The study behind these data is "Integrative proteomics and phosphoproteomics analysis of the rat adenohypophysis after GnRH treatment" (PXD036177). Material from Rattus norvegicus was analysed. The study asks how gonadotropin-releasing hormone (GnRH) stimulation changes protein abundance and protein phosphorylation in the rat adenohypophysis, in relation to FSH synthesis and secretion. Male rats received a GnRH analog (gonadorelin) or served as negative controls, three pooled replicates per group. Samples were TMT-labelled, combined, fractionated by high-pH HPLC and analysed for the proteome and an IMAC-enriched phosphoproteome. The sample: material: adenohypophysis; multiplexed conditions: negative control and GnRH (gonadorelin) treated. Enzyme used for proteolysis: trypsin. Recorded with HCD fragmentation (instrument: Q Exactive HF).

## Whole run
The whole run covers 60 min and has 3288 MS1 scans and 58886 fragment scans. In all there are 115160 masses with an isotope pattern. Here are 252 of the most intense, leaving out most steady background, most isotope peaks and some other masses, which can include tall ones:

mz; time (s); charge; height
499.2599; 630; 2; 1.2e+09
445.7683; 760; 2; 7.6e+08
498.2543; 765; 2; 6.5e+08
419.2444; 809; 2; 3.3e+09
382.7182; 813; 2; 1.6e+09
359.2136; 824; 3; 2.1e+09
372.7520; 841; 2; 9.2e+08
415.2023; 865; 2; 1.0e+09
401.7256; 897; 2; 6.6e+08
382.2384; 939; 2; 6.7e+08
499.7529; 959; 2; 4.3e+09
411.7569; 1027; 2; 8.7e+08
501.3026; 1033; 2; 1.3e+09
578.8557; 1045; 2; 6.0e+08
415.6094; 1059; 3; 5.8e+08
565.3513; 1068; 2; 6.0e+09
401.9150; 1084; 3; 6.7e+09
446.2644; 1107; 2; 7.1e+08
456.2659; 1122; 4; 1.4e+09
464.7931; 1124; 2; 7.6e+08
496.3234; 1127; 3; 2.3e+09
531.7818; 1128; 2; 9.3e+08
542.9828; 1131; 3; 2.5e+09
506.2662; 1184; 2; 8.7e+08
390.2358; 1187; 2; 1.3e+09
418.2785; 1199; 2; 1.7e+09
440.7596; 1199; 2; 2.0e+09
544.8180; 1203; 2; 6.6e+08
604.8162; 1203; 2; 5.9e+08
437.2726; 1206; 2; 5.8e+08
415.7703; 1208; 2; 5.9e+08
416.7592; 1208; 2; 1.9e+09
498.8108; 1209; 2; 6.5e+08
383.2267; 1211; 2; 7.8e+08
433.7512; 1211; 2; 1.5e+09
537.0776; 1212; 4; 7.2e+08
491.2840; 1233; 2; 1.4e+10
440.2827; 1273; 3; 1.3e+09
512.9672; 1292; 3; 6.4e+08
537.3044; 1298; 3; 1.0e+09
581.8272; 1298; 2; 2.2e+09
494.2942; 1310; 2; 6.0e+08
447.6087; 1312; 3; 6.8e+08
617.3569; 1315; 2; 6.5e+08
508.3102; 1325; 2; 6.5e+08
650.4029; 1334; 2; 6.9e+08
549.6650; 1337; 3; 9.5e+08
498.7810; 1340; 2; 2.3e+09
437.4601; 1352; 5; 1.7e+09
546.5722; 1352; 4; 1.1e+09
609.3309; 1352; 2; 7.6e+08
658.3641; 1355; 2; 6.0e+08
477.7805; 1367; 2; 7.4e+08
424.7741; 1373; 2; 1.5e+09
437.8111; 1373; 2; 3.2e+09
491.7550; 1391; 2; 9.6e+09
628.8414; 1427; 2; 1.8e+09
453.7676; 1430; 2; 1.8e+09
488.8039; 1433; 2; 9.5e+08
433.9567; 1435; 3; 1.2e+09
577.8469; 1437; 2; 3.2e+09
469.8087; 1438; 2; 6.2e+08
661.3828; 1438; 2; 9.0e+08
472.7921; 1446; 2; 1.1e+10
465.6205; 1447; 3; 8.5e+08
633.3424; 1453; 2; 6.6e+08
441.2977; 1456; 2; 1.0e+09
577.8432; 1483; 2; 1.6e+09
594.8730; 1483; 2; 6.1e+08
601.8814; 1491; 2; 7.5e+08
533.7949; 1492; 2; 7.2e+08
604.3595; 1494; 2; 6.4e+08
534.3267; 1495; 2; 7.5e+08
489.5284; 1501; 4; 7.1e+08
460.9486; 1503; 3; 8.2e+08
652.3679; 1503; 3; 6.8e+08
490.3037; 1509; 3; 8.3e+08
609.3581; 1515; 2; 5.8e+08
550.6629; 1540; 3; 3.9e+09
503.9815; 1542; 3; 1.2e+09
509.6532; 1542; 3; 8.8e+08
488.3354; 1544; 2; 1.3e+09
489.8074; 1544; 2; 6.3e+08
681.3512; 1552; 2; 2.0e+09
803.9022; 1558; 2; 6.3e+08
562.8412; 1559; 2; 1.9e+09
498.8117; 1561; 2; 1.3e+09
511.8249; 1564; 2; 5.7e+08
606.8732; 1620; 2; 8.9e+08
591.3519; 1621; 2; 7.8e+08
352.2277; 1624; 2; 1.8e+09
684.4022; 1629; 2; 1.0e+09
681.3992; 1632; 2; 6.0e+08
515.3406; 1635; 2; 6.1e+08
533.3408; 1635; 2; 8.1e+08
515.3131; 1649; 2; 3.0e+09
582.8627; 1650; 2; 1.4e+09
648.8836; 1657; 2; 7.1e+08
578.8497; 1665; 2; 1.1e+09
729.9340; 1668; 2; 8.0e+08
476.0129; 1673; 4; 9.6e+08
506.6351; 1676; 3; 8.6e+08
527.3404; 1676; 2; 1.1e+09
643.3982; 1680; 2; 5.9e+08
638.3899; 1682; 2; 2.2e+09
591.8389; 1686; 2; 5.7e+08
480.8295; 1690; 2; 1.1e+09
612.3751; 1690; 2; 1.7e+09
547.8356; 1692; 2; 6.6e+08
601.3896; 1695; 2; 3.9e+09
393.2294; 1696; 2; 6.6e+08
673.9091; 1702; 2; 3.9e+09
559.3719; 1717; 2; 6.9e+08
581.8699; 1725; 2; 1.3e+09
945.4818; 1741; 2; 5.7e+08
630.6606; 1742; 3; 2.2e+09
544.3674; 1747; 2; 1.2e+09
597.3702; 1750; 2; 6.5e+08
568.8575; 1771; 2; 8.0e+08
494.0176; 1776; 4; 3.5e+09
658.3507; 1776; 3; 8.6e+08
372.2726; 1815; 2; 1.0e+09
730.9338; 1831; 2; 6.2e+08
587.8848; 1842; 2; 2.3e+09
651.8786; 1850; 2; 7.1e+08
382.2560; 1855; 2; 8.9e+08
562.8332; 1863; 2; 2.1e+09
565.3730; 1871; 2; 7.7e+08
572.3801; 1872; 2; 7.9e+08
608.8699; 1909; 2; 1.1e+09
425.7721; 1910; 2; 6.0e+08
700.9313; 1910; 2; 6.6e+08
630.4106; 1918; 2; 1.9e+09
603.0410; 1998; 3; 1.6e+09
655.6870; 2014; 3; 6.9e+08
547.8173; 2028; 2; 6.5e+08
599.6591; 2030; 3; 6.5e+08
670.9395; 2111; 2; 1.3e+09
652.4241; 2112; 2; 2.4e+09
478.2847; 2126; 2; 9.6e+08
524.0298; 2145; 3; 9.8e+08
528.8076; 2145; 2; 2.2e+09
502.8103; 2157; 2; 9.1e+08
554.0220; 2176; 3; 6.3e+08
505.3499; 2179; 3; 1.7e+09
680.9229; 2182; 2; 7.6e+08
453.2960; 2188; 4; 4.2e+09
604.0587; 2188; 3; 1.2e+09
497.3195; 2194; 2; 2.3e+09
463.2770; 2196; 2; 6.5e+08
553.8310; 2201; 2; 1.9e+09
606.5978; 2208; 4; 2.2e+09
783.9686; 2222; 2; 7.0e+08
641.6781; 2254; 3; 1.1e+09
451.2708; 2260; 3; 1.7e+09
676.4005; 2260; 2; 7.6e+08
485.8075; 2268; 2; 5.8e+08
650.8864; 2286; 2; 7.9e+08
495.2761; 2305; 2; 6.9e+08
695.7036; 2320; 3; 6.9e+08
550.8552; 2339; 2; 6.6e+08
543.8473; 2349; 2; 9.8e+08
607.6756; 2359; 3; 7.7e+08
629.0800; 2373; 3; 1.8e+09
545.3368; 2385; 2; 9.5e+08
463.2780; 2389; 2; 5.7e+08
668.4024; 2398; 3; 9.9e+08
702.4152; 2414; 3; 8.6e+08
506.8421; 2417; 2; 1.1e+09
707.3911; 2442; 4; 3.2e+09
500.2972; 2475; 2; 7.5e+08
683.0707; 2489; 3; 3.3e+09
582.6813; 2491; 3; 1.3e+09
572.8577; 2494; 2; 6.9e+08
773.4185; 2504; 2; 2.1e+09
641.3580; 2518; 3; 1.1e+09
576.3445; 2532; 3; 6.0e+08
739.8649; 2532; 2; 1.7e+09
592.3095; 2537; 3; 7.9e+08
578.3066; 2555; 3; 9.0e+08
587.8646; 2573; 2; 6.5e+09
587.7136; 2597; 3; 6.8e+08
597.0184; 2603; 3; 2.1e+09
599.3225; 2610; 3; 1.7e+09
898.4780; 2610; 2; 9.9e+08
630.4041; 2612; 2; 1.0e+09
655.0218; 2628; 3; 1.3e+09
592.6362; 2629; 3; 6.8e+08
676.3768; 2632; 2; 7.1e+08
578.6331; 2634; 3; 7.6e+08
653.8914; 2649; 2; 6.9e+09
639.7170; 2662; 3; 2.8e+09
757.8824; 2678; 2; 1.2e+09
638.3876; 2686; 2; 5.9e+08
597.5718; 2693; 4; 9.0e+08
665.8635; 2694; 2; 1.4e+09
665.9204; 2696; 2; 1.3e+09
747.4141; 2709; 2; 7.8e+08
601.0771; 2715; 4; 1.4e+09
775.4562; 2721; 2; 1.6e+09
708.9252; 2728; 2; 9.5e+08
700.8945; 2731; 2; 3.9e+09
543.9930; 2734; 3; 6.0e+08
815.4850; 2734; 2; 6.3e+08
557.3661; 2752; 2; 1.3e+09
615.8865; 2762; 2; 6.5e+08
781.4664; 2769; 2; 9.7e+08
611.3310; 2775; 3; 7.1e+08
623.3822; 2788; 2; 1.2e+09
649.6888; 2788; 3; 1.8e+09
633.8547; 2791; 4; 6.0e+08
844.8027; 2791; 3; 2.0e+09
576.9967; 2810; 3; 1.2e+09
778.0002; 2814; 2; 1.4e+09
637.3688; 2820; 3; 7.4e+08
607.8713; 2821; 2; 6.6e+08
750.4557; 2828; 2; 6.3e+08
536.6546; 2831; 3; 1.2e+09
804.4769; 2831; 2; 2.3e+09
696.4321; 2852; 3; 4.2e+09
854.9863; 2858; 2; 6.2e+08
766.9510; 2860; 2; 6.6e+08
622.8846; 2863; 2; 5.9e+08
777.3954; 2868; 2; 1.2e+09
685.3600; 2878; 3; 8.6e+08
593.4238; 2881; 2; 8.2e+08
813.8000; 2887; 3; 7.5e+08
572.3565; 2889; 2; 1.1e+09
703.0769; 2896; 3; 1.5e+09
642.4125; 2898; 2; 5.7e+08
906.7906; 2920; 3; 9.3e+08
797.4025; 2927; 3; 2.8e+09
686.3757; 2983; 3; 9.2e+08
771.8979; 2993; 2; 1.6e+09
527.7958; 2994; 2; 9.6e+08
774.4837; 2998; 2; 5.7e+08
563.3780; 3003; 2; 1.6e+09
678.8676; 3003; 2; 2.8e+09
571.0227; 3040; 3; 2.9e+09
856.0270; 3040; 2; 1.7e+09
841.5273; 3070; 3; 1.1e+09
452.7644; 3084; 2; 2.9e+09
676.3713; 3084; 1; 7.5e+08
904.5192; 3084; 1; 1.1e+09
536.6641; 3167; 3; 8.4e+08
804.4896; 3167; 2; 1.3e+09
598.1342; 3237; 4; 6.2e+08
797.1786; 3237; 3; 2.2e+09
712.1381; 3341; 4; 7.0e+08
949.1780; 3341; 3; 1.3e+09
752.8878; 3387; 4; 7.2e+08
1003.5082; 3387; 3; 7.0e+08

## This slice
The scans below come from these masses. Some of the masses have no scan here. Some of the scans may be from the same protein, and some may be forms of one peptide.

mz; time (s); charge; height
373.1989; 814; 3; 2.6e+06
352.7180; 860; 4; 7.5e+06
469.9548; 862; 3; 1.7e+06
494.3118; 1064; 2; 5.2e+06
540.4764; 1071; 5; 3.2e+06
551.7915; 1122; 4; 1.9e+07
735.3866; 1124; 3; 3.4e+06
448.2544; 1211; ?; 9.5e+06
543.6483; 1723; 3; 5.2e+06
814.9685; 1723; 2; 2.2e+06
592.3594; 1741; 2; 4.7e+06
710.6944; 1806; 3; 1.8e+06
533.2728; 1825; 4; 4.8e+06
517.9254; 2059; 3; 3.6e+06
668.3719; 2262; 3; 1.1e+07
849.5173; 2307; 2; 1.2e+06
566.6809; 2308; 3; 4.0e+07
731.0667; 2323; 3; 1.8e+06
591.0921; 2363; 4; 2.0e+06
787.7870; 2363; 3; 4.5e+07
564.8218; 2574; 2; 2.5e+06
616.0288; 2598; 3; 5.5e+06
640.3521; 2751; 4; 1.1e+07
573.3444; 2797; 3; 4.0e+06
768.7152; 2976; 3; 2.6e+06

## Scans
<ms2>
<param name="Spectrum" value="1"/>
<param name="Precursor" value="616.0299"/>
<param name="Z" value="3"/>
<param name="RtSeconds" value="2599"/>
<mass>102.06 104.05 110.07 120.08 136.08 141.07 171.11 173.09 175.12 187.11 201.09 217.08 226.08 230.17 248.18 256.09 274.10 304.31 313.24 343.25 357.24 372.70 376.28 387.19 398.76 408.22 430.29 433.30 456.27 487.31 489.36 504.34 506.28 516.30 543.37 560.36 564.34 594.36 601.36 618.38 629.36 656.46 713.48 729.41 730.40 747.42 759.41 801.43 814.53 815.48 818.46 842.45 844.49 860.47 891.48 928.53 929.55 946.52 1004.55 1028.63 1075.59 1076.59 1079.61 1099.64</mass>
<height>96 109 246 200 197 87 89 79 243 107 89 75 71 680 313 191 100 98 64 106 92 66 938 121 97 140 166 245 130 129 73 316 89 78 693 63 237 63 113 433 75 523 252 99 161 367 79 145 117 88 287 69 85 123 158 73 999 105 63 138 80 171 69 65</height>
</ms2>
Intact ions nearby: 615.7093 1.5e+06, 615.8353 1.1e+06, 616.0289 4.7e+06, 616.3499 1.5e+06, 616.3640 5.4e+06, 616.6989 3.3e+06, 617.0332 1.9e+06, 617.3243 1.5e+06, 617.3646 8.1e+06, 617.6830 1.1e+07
Ions assigned:
b7 929.55
y1 376.28
b3 543.37
intact tag 230.17
b4 656.46
y3 618.38
y4 747.42
y2 504.34
y5 818.46
b5 713.48
int(GTD-18) 256.09
b2 430.29
y4-17 730.40
y5-17 801.43
b8 1028.63
y2-17 487.31
int(LGTD) 387.19
b6 814.53
y3-17 601.36
int(GTD) 274.10
y4-18 729.41
immonium E 102.06
int(LG) 171.11
int(AE) 201.09
int(AE-28) 173.09
int(TD) 217.08
Proposed peptide: (tmt)-SLLLGTDVAENQK(tmt)
Certainty: 99%
From: Pyridine nucleotide-disulfide oxidoreductase domain-containing protein 2 (Pyroxd2, Q68FT3)

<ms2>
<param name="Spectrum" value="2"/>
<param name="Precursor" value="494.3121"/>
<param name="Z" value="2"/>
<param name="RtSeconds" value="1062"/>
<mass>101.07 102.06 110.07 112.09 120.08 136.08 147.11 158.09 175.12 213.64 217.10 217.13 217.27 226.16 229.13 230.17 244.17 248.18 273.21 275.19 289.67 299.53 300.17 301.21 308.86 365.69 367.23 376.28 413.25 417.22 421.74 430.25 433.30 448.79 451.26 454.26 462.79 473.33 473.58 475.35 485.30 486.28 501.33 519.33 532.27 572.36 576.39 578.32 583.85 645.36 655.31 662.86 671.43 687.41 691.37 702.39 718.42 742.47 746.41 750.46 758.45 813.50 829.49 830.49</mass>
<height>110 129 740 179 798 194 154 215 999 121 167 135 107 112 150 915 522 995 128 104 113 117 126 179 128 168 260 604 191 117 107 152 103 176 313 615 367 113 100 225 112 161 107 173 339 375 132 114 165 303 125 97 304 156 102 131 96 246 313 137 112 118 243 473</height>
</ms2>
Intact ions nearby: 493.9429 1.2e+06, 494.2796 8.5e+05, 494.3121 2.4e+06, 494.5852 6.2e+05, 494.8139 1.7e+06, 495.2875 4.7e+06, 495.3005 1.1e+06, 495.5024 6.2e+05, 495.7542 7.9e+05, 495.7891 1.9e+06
Ions assigned:
y1 175.12
intact tag 230.17
b4 572.36
b5 671.43
b6 742.47
y1-17 158.09
b1 301.21
immonium R-17 112.09
y7 687.41
y2-17 229.13
a1 273.21
y3-17 300.17
b7 813.50
a3 473.33
precursor-18^2+ 485.30
b3 501.33
Proposed peptide: (tmt)-ATVAVAAR
Certainty: 98%
From: TSPY-like 1 (Tspyl1, Q642B1)

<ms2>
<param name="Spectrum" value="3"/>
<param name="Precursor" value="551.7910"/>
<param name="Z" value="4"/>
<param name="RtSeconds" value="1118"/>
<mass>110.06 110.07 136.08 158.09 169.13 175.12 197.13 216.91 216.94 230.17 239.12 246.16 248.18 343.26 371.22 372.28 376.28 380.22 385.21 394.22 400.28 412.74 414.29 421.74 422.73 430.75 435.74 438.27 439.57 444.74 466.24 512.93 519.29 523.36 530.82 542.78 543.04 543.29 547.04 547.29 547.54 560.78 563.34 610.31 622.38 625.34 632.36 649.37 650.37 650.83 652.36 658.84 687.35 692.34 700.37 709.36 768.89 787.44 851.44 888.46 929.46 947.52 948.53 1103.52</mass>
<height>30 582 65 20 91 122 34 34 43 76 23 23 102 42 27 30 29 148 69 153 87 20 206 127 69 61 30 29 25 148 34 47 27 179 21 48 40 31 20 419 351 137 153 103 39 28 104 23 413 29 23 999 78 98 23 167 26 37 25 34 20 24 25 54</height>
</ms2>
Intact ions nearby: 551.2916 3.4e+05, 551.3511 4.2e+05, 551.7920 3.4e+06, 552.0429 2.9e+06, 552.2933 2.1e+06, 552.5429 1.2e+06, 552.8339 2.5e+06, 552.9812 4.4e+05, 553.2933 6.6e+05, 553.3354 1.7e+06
Ions assigned:
y11^2+ 658.84
immonium H 110.07
precursor-18^4+ 547.29
b4 650.37
precursor-17^4+ 547.54
y12^2+ 709.36
b5^2+ 394.22
b3 563.34
b6^2+ 444.74
y9^2+ 560.78
y1 175.12
b4-18 632.36
y10^2+ 610.31
y5 692.34
int(PV-28) 169.13
b2 400.28
intact tag 230.17
b5-18^2+ 385.21
immonium Y 136.08
y9-17 1103.52
a4 622.38
b5 787.44
int(PV) 197.13
y3 466.24
a2 372.28
b6-18^2+ 435.74
int(PVSQGR) 625.34
y13-18^2+ 768.89
y11^3+ 439.57
int(HT) 239.12
y1-17 158.09
Proposed peptide: (tmt)-GIYSHTPVSQGRPEQYR
Certainty: 98%
From: Tubulointerstitial nephritis antigen-like (Tinagl1, Q9EQT5)

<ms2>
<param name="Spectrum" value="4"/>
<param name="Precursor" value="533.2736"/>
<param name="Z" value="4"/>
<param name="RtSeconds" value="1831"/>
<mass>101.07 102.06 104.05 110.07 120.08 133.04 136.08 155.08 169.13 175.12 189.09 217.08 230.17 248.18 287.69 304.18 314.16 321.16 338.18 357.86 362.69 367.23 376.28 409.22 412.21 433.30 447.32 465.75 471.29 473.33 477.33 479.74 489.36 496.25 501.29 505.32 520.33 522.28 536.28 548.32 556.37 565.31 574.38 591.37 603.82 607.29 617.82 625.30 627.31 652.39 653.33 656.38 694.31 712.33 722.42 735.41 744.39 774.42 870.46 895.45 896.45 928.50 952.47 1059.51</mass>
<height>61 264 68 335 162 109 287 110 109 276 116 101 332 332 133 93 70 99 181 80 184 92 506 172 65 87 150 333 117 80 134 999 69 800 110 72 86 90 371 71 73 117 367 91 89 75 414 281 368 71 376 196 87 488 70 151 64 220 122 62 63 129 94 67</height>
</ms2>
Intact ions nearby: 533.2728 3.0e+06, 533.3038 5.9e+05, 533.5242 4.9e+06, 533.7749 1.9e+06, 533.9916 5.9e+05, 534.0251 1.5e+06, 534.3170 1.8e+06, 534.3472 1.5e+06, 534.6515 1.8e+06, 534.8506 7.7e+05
Ions assigned:
b6^2+ 479.74
y4 496.25
y6 712.33
b8^2+ 617.82
b9^2+ 653.33
b7^2+ 536.28
b3 627.31
immonium H 110.07
intact tag 230.17
immonium Y 136.08
y5 625.30
y1 175.12
immonium E 102.06
b4^2+ 362.69
y2 338.18
y3 409.22
int(SE-28) 189.09
int(SE) 217.08
y2-17 321.16
b1 367.23
y6-18 694.31
b7^3+ 357.86
y5-18 607.29
b3^2+ 314.16
immonium M 104.05
y9 1059.51
b8^3+ 412.21
b11-18^2+ 744.39
y8 896.45
Proposed peptide: (tmt)-HEMPPHIYAISESAYR
Certainty: 99%
From: a variant or close relative of Myosin-10 (Myh10, Q9JLT0)

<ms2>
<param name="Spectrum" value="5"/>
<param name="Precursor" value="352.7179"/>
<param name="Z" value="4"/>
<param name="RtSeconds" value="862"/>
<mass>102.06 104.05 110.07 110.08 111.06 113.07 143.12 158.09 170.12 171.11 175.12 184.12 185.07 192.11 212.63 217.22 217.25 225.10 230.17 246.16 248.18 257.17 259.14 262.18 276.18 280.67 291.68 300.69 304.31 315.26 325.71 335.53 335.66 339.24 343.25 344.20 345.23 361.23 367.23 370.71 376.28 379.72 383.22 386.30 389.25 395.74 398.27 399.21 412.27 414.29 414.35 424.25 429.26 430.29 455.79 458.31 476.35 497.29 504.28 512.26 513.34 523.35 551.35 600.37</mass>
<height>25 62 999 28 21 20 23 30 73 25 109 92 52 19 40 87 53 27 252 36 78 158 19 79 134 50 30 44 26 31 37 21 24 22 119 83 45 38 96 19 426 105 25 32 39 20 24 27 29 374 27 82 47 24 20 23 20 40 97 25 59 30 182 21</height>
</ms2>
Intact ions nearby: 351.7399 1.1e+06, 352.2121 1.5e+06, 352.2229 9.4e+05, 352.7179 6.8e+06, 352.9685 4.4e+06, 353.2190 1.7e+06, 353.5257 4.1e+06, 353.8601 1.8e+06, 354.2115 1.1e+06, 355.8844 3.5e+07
Ions assigned:
immonium H 110.07
y1 376.28
b2 414.29
intact tag 230.17
b3 551.35
y2^2+ 257.17
b3^2+ 276.18
b1 343.25
y5^2+ 379.72
y4^2+ 344.20
y2 513.34
y6^2+ 429.26
y3^2+ 300.69
b5^2+ 361.23
b4^2+ 325.71
a2 386.30
a1 315.26
a3 523.35
y3-18^2+ 291.68
int(SH) 225.10
int(VA) 171.11
int(VA-28) 143.12
y3 600.37
b6-18^2+ 395.74
y5-18^2+ 370.71
Proposed peptide: (tmt)-LAHVASSHK(tmt)
Certainty: 99%
From: Myosin-10 (Myh10, Q9JLT0) (or a close relative)

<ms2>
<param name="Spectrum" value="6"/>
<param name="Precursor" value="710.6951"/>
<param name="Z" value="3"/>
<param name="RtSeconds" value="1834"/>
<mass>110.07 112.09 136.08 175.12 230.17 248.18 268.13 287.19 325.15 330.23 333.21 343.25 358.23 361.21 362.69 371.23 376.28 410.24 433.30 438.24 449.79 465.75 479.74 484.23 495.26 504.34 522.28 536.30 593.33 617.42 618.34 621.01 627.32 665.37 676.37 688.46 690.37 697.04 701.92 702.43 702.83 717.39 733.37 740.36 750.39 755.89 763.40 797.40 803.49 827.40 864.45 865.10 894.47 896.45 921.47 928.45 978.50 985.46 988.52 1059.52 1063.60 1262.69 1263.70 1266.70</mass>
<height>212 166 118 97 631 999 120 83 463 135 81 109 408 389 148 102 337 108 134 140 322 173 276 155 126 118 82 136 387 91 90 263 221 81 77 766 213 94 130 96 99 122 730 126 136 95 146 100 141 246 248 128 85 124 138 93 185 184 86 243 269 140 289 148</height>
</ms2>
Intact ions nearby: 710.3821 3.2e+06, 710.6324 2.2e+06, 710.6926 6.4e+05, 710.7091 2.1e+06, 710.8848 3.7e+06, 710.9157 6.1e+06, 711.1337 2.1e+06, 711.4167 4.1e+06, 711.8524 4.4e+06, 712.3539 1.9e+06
Same neutral mass as scan 4, in a different charge state and at about the same time. Recurring here: that scan's b3, b4^2+, b6^2+, y1, y8 and y9.
Ions assigned:
intact tag 230.17
b6^2+ 479.74
y9 1059.52
b3 627.32
immonium H 110.07
immonium R-17 112.09
b4^2+ 362.69
y8 896.45
immonium Y 136.08
y1 175.12
Proposed peptide: (tmt)-HEMPPHIYAISESAYR
Certainty: 90%
From: a variant or close relative of Myosin-10 (Myh10, Q9JLT0)

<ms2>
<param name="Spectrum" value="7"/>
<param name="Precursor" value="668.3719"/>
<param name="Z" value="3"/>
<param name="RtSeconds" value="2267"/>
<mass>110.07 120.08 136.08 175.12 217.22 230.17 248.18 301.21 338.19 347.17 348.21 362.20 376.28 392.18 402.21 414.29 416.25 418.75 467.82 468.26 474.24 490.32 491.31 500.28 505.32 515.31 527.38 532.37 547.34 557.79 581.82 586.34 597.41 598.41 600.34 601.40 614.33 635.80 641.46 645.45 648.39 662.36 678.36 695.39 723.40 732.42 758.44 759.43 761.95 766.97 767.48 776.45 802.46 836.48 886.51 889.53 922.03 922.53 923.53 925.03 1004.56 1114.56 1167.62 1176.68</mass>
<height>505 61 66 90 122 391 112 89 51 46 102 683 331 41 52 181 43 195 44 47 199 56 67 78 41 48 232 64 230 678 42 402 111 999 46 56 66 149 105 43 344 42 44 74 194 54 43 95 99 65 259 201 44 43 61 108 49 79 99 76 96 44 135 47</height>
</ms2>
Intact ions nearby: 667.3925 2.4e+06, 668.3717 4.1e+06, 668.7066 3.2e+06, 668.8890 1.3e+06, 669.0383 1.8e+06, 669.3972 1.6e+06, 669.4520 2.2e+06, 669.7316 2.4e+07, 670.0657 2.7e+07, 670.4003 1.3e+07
Ions assigned:
b5^2+ 362.20
b8^2+ 557.79
immonium H 110.07
b4 586.34
intact tag 230.17
y4 648.39
y1 376.28
y3 547.34
y5 776.45
b6^2+ 418.75
b5 723.40
y8 1167.62
y6 889.53
y7 1004.56
y5-17 759.43
b7^2+ 500.28
immonium Y 136.08
b9^2+ 614.33
y2 490.32
b2 402.21
b3 515.31
b10^2+ 678.36
b8 1114.56
y5-18 758.44
b6 836.48
precursor-18^3+ 662.36
int(IYD) 392.18
Proposed peptide: (tmt)-GDIAHIYDIQTGNK(tmt)
Certainty: 99%
From: DDB1 and CUL4 associated factor 1 (Dcaf1, A0ABK0LL35)

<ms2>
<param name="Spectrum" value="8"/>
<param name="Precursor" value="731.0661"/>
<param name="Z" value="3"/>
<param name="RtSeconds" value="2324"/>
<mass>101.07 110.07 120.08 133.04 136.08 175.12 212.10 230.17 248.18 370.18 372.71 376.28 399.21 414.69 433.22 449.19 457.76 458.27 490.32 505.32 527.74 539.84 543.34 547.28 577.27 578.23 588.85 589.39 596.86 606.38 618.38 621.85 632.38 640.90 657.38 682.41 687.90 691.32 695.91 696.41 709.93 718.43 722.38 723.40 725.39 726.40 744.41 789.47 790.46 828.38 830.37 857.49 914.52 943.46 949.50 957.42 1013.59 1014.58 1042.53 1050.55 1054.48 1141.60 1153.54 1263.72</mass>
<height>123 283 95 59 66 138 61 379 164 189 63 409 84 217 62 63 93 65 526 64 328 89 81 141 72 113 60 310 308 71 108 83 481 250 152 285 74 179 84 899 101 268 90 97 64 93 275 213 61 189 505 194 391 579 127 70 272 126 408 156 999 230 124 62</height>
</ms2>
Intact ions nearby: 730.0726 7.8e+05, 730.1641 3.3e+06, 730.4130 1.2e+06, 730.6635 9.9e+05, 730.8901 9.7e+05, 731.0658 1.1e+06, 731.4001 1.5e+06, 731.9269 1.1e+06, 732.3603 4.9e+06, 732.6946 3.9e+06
Ions assigned:
y2 490.32
y1 376.28
b7 914.52
intact tag 230.17
y3 589.39
b5 744.41
b8 1013.59
y4 718.43
y5 789.47
b6 857.49
y7 1050.55
b4 657.38
y6 949.50
immonium Q 101.07
b5-18 726.40
b3 543.34
precursor-17^3+ 725.39
immonium C(cam) 133.04
Proposed peptide: (tmt)-EALNSIGVQTC(cam)AEVNK(tmt)
Certainty: 99%
From: T-complex protein 11-like protein 2 (Tcp11l2, Q568Z0)

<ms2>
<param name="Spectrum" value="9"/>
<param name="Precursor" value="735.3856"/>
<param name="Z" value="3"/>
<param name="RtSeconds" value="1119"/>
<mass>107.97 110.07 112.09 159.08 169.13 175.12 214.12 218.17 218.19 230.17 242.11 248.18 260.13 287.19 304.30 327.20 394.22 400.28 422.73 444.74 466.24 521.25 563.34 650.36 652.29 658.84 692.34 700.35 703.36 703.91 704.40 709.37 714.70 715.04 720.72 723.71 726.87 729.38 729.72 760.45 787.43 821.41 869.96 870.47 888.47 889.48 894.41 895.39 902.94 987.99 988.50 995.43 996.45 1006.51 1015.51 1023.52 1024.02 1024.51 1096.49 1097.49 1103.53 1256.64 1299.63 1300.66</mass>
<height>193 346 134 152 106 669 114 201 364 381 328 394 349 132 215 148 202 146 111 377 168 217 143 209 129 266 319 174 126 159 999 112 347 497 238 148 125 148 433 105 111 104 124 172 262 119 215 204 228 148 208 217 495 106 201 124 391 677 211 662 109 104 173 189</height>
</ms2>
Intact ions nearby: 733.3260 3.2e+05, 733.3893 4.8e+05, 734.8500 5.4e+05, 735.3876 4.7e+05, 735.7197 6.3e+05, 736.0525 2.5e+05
The same neutral mass as scan 3, in a different charge state and at about the same time. Shared peaks include scan 3's b5, b5^2+, b6^2+, y1, y3, y5, y11^2+ and y12^2+.
Ions assigned:
y1 175.12
precursor-17^3+ 729.72
intact tag 230.17
b6^2+ 444.74
immonium H 110.07
y5 692.34
y11^2+ 658.84
b6 888.47
y15^2+ 902.94
b4 650.36
b5^2+ 394.22
b16^2+ 1015.51
y11-17 1299.63
b6-18 870.47
y3 466.24
precursor-18^3+ 729.38
b2 400.28
b3 563.34
immonium R-17 112.09
b1 287.19
b14^2+ 869.96
y12^2+ 709.37
b5 787.43
y9-17 1103.53
b16-18^2+ 1006.51
y14^2+ 821.41
Proposed peptide: (tmt)-GIYSHTPVSQGRPEQYR
Certainty: 99%
From: Tubulointerstitial nephritis antigen-like (Tinagl1, Q9EQT5)

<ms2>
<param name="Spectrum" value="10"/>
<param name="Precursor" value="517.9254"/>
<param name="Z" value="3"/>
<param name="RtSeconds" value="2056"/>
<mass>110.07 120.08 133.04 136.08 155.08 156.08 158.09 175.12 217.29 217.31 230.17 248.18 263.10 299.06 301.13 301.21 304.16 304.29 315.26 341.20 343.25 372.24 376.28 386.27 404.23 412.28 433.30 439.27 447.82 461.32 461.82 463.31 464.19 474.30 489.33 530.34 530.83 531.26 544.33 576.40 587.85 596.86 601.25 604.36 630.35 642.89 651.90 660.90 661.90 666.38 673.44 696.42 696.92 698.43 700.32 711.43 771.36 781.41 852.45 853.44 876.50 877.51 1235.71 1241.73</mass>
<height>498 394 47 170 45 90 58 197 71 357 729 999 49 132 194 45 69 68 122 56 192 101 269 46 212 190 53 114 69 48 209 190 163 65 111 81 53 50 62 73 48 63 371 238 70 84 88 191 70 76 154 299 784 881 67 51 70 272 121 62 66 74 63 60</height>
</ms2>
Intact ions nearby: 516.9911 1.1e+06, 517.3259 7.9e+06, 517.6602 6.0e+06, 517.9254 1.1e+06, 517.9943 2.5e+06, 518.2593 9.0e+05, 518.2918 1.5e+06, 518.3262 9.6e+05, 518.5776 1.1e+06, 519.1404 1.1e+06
Ions assigned:
intact tag 230.17
immonium H 110.07
immonium F 120.08
y4 601.25
b5 781.41
y1 175.12
y4^2+ 301.13
y3 464.19
b6 852.45
b2 372.24
b4 666.38
y6 771.36
y2 304.16
y5 700.32
y1-17 158.09
immonium C(cam) 133.04
b1 301.21
Proposed peptide: (tmt)-AAFFDAVHC(cam)ER
Certainty: 99%
From: SBF1/SBF2 domain-containing protein (6430548M08Rikl, A6IZL7)

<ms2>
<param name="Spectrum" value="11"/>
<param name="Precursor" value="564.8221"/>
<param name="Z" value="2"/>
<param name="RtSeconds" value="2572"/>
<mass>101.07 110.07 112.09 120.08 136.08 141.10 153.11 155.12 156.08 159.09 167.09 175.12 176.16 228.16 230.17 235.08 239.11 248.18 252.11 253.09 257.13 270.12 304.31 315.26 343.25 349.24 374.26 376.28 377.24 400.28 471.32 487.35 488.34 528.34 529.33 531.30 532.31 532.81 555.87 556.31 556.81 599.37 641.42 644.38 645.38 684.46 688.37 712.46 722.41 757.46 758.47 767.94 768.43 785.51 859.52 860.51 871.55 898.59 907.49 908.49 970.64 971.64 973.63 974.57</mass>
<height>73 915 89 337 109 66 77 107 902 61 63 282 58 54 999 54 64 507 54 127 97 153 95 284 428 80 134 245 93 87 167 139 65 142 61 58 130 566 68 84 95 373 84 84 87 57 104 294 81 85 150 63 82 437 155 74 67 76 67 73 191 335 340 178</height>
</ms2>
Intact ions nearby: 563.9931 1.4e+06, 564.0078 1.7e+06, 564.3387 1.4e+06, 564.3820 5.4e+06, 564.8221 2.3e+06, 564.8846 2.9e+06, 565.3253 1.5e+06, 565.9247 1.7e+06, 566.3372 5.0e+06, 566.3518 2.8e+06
Ions assigned:
intact tag 230.17
immonium H 110.07
y1 156.08
b1 343.25
b3 599.37
immonium F 120.08
b4 712.46
a1 315.26
b2 471.32
b5 859.52
y2 270.12
y2-17 253.09
y4-17^2+ 257.13
precursor-17^2+ M+1 556.81
precursor-17^2+ 556.31
immonium Q 101.07
a4 684.46
y2-18 252.11
Proposed peptide: (tmt)-LQQLFNH
Certainty: 99%
From: Myosin-10 (Myh10, Q9JLT0) (or a close relative)

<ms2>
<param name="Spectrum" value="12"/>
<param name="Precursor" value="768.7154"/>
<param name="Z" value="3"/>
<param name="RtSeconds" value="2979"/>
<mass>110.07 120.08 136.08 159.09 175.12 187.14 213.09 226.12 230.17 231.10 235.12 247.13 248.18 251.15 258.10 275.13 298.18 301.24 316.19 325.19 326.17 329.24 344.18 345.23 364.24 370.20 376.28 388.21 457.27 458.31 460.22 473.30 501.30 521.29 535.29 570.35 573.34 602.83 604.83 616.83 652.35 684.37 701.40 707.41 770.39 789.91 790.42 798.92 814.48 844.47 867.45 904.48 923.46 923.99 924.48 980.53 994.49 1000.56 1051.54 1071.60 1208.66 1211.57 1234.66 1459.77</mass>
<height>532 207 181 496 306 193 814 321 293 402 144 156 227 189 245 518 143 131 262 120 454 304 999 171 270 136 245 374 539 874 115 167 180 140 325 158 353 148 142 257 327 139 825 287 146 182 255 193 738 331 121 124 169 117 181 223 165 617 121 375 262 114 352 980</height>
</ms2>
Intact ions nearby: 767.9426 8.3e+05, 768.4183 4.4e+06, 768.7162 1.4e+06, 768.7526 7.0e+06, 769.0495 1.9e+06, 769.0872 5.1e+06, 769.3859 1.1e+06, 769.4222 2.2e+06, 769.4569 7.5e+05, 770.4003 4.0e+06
Ions assigned:
y1 175.12
intact tag 230.17
b5-18 790.42
immonium F 120.08
b6 923.46
b7 994.49
y8 904.48
y9 1051.54
y10 1211.57
Proposed peptide: (tmt)-LFC(cam)SADAVC(cam)FDVDSTVIR
Certainty: 90%
From: Phosphoserine phosphatase (Psph, Q5M819)

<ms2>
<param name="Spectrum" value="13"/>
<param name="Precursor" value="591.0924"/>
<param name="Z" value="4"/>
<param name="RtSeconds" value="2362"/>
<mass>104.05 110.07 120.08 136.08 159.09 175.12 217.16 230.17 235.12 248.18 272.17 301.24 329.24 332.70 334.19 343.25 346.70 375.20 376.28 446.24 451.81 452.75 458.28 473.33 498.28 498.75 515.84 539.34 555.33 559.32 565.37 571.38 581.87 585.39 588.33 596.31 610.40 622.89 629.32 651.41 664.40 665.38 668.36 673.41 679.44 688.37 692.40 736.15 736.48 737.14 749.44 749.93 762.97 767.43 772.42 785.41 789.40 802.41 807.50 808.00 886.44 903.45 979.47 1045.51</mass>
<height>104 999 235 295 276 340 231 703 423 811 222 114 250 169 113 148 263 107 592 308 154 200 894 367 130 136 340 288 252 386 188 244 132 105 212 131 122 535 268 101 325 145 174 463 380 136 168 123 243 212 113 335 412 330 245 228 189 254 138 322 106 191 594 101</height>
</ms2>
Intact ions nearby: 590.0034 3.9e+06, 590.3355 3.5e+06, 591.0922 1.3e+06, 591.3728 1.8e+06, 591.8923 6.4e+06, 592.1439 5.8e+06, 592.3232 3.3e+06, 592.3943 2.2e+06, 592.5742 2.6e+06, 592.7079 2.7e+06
Ions assigned:
intact tag 230.17
b7^2+ 622.89
b8^2+ 673.41
y5 559.32
b5^2+ 515.84
y1 175.12
b8-18^2+ 664.40
y4 446.24
y8 903.45
b6^2+ 565.37
b4^2+ 451.81
y6 688.37
y3 375.20
y8-17 886.44
Proposed peptide: (tmt)-K(tmt)TTLQVDTLNTELAAER
Certainty: 99%
From: Myosin-10 (Myh10, Q9JLT0)

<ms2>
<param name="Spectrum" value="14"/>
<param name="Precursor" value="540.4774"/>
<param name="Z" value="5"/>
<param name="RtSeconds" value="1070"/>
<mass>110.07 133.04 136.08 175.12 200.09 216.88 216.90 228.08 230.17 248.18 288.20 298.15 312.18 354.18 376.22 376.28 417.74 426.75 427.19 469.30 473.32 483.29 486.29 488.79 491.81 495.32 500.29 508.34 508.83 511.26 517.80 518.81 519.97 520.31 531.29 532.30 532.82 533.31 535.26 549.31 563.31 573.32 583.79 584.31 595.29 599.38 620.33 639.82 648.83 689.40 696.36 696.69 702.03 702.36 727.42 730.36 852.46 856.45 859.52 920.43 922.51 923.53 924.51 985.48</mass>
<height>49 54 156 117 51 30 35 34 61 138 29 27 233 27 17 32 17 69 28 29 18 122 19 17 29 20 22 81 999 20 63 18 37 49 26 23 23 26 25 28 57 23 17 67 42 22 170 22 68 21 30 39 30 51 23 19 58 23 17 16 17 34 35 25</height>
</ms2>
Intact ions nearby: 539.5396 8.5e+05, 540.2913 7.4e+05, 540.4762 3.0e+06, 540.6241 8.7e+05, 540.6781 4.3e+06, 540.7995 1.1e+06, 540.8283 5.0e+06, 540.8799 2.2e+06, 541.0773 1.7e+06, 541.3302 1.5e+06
Ions assigned: nothing assigned
Proposed peptide: none found

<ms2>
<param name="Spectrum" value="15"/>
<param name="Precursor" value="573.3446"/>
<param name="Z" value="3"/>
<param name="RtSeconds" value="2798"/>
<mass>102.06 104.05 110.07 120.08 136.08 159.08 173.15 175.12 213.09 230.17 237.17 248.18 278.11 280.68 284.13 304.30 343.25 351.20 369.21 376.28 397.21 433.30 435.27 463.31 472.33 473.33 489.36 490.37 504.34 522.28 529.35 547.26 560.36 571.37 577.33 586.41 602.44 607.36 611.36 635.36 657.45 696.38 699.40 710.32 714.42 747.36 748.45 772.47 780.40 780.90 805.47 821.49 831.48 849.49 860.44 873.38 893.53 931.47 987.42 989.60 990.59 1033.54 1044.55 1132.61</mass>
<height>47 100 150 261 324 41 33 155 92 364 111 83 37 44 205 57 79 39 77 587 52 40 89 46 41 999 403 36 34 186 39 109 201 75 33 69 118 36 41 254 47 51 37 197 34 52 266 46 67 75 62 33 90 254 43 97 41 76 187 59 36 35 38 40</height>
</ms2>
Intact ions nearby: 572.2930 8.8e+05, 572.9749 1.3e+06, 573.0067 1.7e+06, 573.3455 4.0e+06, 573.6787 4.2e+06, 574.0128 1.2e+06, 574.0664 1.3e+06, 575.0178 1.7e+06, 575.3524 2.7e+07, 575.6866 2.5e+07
Ions assigned:
y2 473.33
y1 376.28
intact tag 230.17
immonium Y 136.08
b4 748.45
b5 849.49
b3 635.36
int(PN(deam)A) 284.13
b2 522.28
y2^2+ 237.17
int(PN(deam)) 213.09
y6^2+ 435.27
y3 586.41
int(PN(deam)AI) 397.21
immonium E 102.06
y4 657.45
y5 772.47
b8 1132.61
b7-17 1044.55
Proposed peptide: (tmt)-YEILTPN(deam)AIPK(tmt)
Certainty: 99%
From: Myosin-10 (Myh10, Q9JLT0)

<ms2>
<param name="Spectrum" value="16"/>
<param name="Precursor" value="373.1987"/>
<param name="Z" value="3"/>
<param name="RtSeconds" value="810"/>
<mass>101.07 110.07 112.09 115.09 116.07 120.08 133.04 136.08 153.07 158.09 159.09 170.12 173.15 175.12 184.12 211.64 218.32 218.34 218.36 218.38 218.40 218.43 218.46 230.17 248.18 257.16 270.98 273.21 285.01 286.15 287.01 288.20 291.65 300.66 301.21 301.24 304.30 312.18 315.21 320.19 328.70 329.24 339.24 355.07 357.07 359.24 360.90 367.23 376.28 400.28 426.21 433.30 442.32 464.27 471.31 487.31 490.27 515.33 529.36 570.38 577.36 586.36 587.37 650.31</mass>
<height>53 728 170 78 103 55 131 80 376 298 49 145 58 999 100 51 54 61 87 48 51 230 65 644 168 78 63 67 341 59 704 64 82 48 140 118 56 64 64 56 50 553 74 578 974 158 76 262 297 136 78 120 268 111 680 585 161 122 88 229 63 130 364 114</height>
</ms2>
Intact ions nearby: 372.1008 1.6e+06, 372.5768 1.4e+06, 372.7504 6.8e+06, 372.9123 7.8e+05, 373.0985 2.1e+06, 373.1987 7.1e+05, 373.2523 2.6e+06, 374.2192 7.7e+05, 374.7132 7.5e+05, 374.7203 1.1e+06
Ions assigned:
y1 175.12
immonium H 110.07
intact tag 230.17
y1-17 158.09
b1 367.23
immonium R-17 112.09
y4 490.27
y3 359.24
immonium C(cam) 133.04
y5 650.31
b1^2+ 184.12
a1 339.24
y2 288.20
Proposed peptide: (tmt)-HTC(cam)MALR
Certainty: 99%
From: DDB1 and CUL4 associated factor 1 (Dcaf1, A0ABK0LL35)

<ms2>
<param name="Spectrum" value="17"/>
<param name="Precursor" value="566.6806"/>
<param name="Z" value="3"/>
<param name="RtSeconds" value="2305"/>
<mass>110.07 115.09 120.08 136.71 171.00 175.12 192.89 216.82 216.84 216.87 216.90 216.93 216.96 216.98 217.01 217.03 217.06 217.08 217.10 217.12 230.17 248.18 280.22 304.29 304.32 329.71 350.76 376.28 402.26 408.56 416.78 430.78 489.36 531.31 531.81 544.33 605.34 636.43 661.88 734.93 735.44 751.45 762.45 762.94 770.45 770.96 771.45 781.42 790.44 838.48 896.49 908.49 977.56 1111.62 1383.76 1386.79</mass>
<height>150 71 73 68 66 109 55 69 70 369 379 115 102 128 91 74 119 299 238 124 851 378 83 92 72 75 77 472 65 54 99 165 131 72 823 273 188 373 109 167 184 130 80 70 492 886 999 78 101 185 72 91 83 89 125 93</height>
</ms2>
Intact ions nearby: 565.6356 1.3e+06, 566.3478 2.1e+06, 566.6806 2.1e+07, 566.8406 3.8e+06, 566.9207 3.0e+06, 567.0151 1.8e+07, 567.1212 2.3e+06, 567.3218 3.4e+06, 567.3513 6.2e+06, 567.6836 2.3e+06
Ions assigned:
intact tag 230.17
b5^2+ 531.81
y1 376.28
y3 636.43
b6^2+ 605.34
y5 838.48
b3^2+ 430.78
y2 489.36
y4 751.45
b7^2+ 661.88
b2^2+ 350.76
immonium F 120.08
Proposed peptide: (tmt)-K(tmt)LC(cam)SDFLK(tmt)
Certainty: 99%
From: SBF1/SBF2 domain-containing protein (6430548M08Rikl, A6IZL7)

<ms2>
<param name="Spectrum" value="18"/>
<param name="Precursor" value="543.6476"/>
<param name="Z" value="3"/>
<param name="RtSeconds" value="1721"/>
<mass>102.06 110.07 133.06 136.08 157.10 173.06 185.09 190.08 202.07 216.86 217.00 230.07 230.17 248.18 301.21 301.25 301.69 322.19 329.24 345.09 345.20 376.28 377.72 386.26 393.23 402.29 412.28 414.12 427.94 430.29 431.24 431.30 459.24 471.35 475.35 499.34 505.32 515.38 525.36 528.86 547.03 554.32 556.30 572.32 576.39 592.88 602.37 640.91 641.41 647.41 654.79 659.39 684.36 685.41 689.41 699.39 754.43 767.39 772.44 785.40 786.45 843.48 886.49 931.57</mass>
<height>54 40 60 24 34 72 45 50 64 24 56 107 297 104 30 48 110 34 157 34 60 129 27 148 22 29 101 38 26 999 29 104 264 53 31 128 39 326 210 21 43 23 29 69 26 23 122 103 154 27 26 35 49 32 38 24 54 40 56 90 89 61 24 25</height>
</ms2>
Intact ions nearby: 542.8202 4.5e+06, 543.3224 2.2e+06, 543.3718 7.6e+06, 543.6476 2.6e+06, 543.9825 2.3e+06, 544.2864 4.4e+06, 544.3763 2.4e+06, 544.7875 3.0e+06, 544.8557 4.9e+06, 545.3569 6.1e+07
Ions assigned:
intact tag 230.17
y1 376.28
y3 602.37
y3^2+ 301.69
y5 786.45
b4 572.32
b7 843.48
b6 772.44
b6-18 754.43
immonium E 102.06
y2 505.32
y4 689.41
b5 685.41
b1 301.21
b4-18 554.32
Proposed peptide: (tmt)-APSSLSAPSPEK(tmt)
Certainty: 99%
From: Dehydrogenase/reductase 13 (Dhrs13, A0ABK0LED0)

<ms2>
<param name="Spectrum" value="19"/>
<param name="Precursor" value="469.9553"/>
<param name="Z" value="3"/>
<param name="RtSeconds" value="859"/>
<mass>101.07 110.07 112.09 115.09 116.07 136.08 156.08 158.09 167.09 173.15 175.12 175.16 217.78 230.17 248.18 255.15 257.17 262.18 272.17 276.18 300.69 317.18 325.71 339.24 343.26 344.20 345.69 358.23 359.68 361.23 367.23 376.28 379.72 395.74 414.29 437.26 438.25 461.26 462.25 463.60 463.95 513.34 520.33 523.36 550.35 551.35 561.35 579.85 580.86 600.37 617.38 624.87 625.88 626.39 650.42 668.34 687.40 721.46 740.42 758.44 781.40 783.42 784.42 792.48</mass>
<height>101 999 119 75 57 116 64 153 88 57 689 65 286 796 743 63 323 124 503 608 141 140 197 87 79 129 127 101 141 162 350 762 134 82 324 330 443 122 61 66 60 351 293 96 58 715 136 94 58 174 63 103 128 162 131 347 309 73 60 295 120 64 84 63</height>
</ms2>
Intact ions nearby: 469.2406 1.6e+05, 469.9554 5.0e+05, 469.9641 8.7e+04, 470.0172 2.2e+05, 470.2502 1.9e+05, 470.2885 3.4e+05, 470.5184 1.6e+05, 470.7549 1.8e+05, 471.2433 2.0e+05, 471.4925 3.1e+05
Same neutral mass as scan 5, in a different charge state and at about the same time. The peaks in common include that scan's b5^2+, y1, y2, y2^2+, y3, y3^2+, y4^2+ and y5^2+.
Ions assigned:
immonium H 110.07
intact tag 230.17
y1 376.28
b3 551.35
b3^2+ 276.18
y2 513.34
b2 414.29
y2^2+ 257.17
y4 687.40
y5 758.44
b4^2+ 325.71
y3 600.37
b5^2+ 361.23
y3^2+ 300.69
y5^2+ 379.72
b4 650.42
y4^2+ 344.20
a3 523.36
b6-18^2+ 395.74
b1 343.26
b5 721.46
precursor-18^3+ 463.95
y5-18 740.42
Proposed peptide: (tmt)-LAHVASSHK(tmt)
Certainty: 99%
From: Myosin-10 (Myh10, Q9JLT0) (or a close relative)

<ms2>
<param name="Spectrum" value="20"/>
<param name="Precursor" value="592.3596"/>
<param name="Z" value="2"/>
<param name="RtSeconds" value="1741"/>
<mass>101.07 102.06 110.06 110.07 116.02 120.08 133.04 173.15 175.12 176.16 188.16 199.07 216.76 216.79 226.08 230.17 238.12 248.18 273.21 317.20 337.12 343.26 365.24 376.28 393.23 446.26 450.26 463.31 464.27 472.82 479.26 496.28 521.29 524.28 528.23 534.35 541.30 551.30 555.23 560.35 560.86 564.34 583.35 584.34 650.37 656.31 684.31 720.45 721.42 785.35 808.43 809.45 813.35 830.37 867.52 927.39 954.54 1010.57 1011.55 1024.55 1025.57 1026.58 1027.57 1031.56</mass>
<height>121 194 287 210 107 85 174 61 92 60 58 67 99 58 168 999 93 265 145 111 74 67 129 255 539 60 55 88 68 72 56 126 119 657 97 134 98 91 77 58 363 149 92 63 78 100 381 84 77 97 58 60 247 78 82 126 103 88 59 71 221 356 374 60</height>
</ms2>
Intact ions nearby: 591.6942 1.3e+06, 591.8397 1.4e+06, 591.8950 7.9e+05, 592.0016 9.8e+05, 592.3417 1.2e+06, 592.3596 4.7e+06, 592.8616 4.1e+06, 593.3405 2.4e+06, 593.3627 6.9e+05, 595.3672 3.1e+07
Ions assigned:
intact tag 230.17
y1 376.28
y3 534.35
b1 317.20
precursor-18^2+ 583.35
b3 551.30
y2 463.31
immonium F 120.08
y5 720.45
y6 867.52
b4 650.37
b5 721.42
b2 464.27
b2-18 446.26
Proposed peptide: (tmt)-SFSVASK(tmt)
Certainty: 90%
From: Zinc finger protein 672 (Znf672, Q642B2)

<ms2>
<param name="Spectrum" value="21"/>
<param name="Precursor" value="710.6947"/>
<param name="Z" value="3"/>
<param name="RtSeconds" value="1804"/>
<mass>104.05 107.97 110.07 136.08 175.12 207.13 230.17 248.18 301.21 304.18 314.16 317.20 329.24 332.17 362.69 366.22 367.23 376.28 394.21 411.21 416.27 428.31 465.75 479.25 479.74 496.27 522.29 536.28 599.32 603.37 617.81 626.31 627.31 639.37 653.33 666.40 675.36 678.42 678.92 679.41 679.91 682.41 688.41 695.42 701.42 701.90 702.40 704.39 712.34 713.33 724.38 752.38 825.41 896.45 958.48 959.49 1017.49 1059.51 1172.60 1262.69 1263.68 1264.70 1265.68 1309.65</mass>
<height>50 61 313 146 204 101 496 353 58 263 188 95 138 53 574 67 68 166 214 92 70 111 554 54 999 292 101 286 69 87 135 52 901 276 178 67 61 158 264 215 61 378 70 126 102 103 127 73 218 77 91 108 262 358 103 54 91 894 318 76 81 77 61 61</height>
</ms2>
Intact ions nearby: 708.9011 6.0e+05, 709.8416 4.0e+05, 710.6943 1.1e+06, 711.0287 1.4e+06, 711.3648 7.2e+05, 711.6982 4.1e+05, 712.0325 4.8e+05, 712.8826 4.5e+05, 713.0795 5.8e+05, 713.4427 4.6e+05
Same precursor as scan 6. Shared peaks include that scan's b3, b4^2+, b6^2+, y1, y8 and y9.
Ions assigned:
b6^2+ 479.74
b3 627.31
y9 1059.51
b4^2+ 362.69
intact tag 230.17
y8 896.45
y10 1172.60
immonium H 110.07
b7^2+ 536.28
y7 825.41
y1 175.12
b3^2+ 314.16
b9^2+ 653.33
immonium Y 136.08
b8^2+ 617.81
y13^2+ 752.38
b6 958.48
b5^2+ 411.21
a3 599.32
b1 367.23
y11 1309.65
int(PPH) 332.17
immonium M 104.05
Proposed peptide: (tmt)-HEMPPHIYAISESAYR
Certainty: 99%
From: a variant or close relative of Myosin-10 (Myh10, Q9JLT0)

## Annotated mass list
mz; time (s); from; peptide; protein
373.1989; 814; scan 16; (tmt)-HTC(cam)MALR; Dcaf1
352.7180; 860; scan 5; (tmt)-LAHVASSHK(tmt); Myh10 (or a close relative)
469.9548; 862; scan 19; (tmt)-LAHVASSHK(tmt); Myh10 (or a close relative)
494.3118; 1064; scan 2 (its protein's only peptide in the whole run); (tmt)-ATVAVAAR; Tspyl1 (rests on one peptide)
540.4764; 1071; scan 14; unassigned; -
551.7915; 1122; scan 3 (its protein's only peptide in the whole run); (tmt)-GIYSHTPVSQGRPEQYR; Tinagl1 (rests on one peptide)
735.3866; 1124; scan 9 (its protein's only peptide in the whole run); (tmt)-GIYSHTPVSQGRPEQYR; Tinagl1 (rests on one peptide)
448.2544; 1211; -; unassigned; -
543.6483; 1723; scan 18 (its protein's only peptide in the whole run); (tmt)-APSSLSAPSPEK(tmt); Dhrs13 (rests on one peptide)
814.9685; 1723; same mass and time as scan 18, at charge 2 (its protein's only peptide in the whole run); (tmt)-APSSLSAPSPEK(tmt); Dhrs13 (rests on one peptide)
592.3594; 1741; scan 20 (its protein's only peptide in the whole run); (tmt)-SFSVASK(tmt); Znf672 (rests on one peptide)
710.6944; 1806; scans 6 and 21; (tmt)-HEMPPHIYAISESAYR; a variant or close relative of Myh10
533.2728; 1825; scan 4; (tmt)-HEMPPHIYAISESAYR; a variant or close relative of Myh10
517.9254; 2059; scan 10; (tmt)-AAFFDAVHC(cam)ER; SBF1/SBF2 domain-containing protein (A6IZL7)
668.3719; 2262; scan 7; (tmt)-GDIAHIYDIQTGNK(tmt); Dcaf1
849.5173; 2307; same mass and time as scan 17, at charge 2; (tmt)-K(tmt)LC(cam)SDFLK(tmt); SBF1/SBF2 domain-containing protein (A6IZL7)
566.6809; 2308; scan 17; (tmt)-K(tmt)LC(cam)SDFLK(tmt); SBF1/SBF2 domain-containing protein (A6IZL7)
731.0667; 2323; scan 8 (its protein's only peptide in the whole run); (tmt)-EALNSIGVQTC(cam)AEVNK(tmt); Tcp11l2 (rests on one peptide)
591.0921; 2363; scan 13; (tmt)-K(tmt)TTLQVDTLNTELAAER; Myh10
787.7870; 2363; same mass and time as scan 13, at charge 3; (tmt)-K(tmt)TTLQVDTLNTELAAER; Myh10
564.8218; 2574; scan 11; (tmt)-LQQLFNH; Myh10 (or a close relative)
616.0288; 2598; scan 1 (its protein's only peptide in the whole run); (tmt)-SLLLGTDVAENQK(tmt); Pyroxd2 (rests on one peptide)
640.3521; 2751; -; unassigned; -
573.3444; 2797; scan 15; (tmt)-YEILTPN(deam)AIPK(tmt); Myh10
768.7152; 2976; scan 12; (tmt)-LFC(cam)SADAVC(cam)FDVDSTVIR; Psph

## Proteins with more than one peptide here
- Scans 4, 5, 6, 11, 13, 15, 19 and 21: 5 peptides of Myosin-10 (Myh10, Q9JLT0) or of its close relatives.
- Scans 7 and 16: 2 peptides of DDB1 and CUL4 associated factor 1 (Dcaf1, A0ABK0LL35). These scans cover residues 518-524 and 1196-1209 of its 1529 residues.
- Scans 10 and 17: 2 peptides of SBF1/SBF2 domain-containing protein (6430548M08Rikl, A6IZL7). These scans cover residues 305-315 and 374-381 of its 407 residues.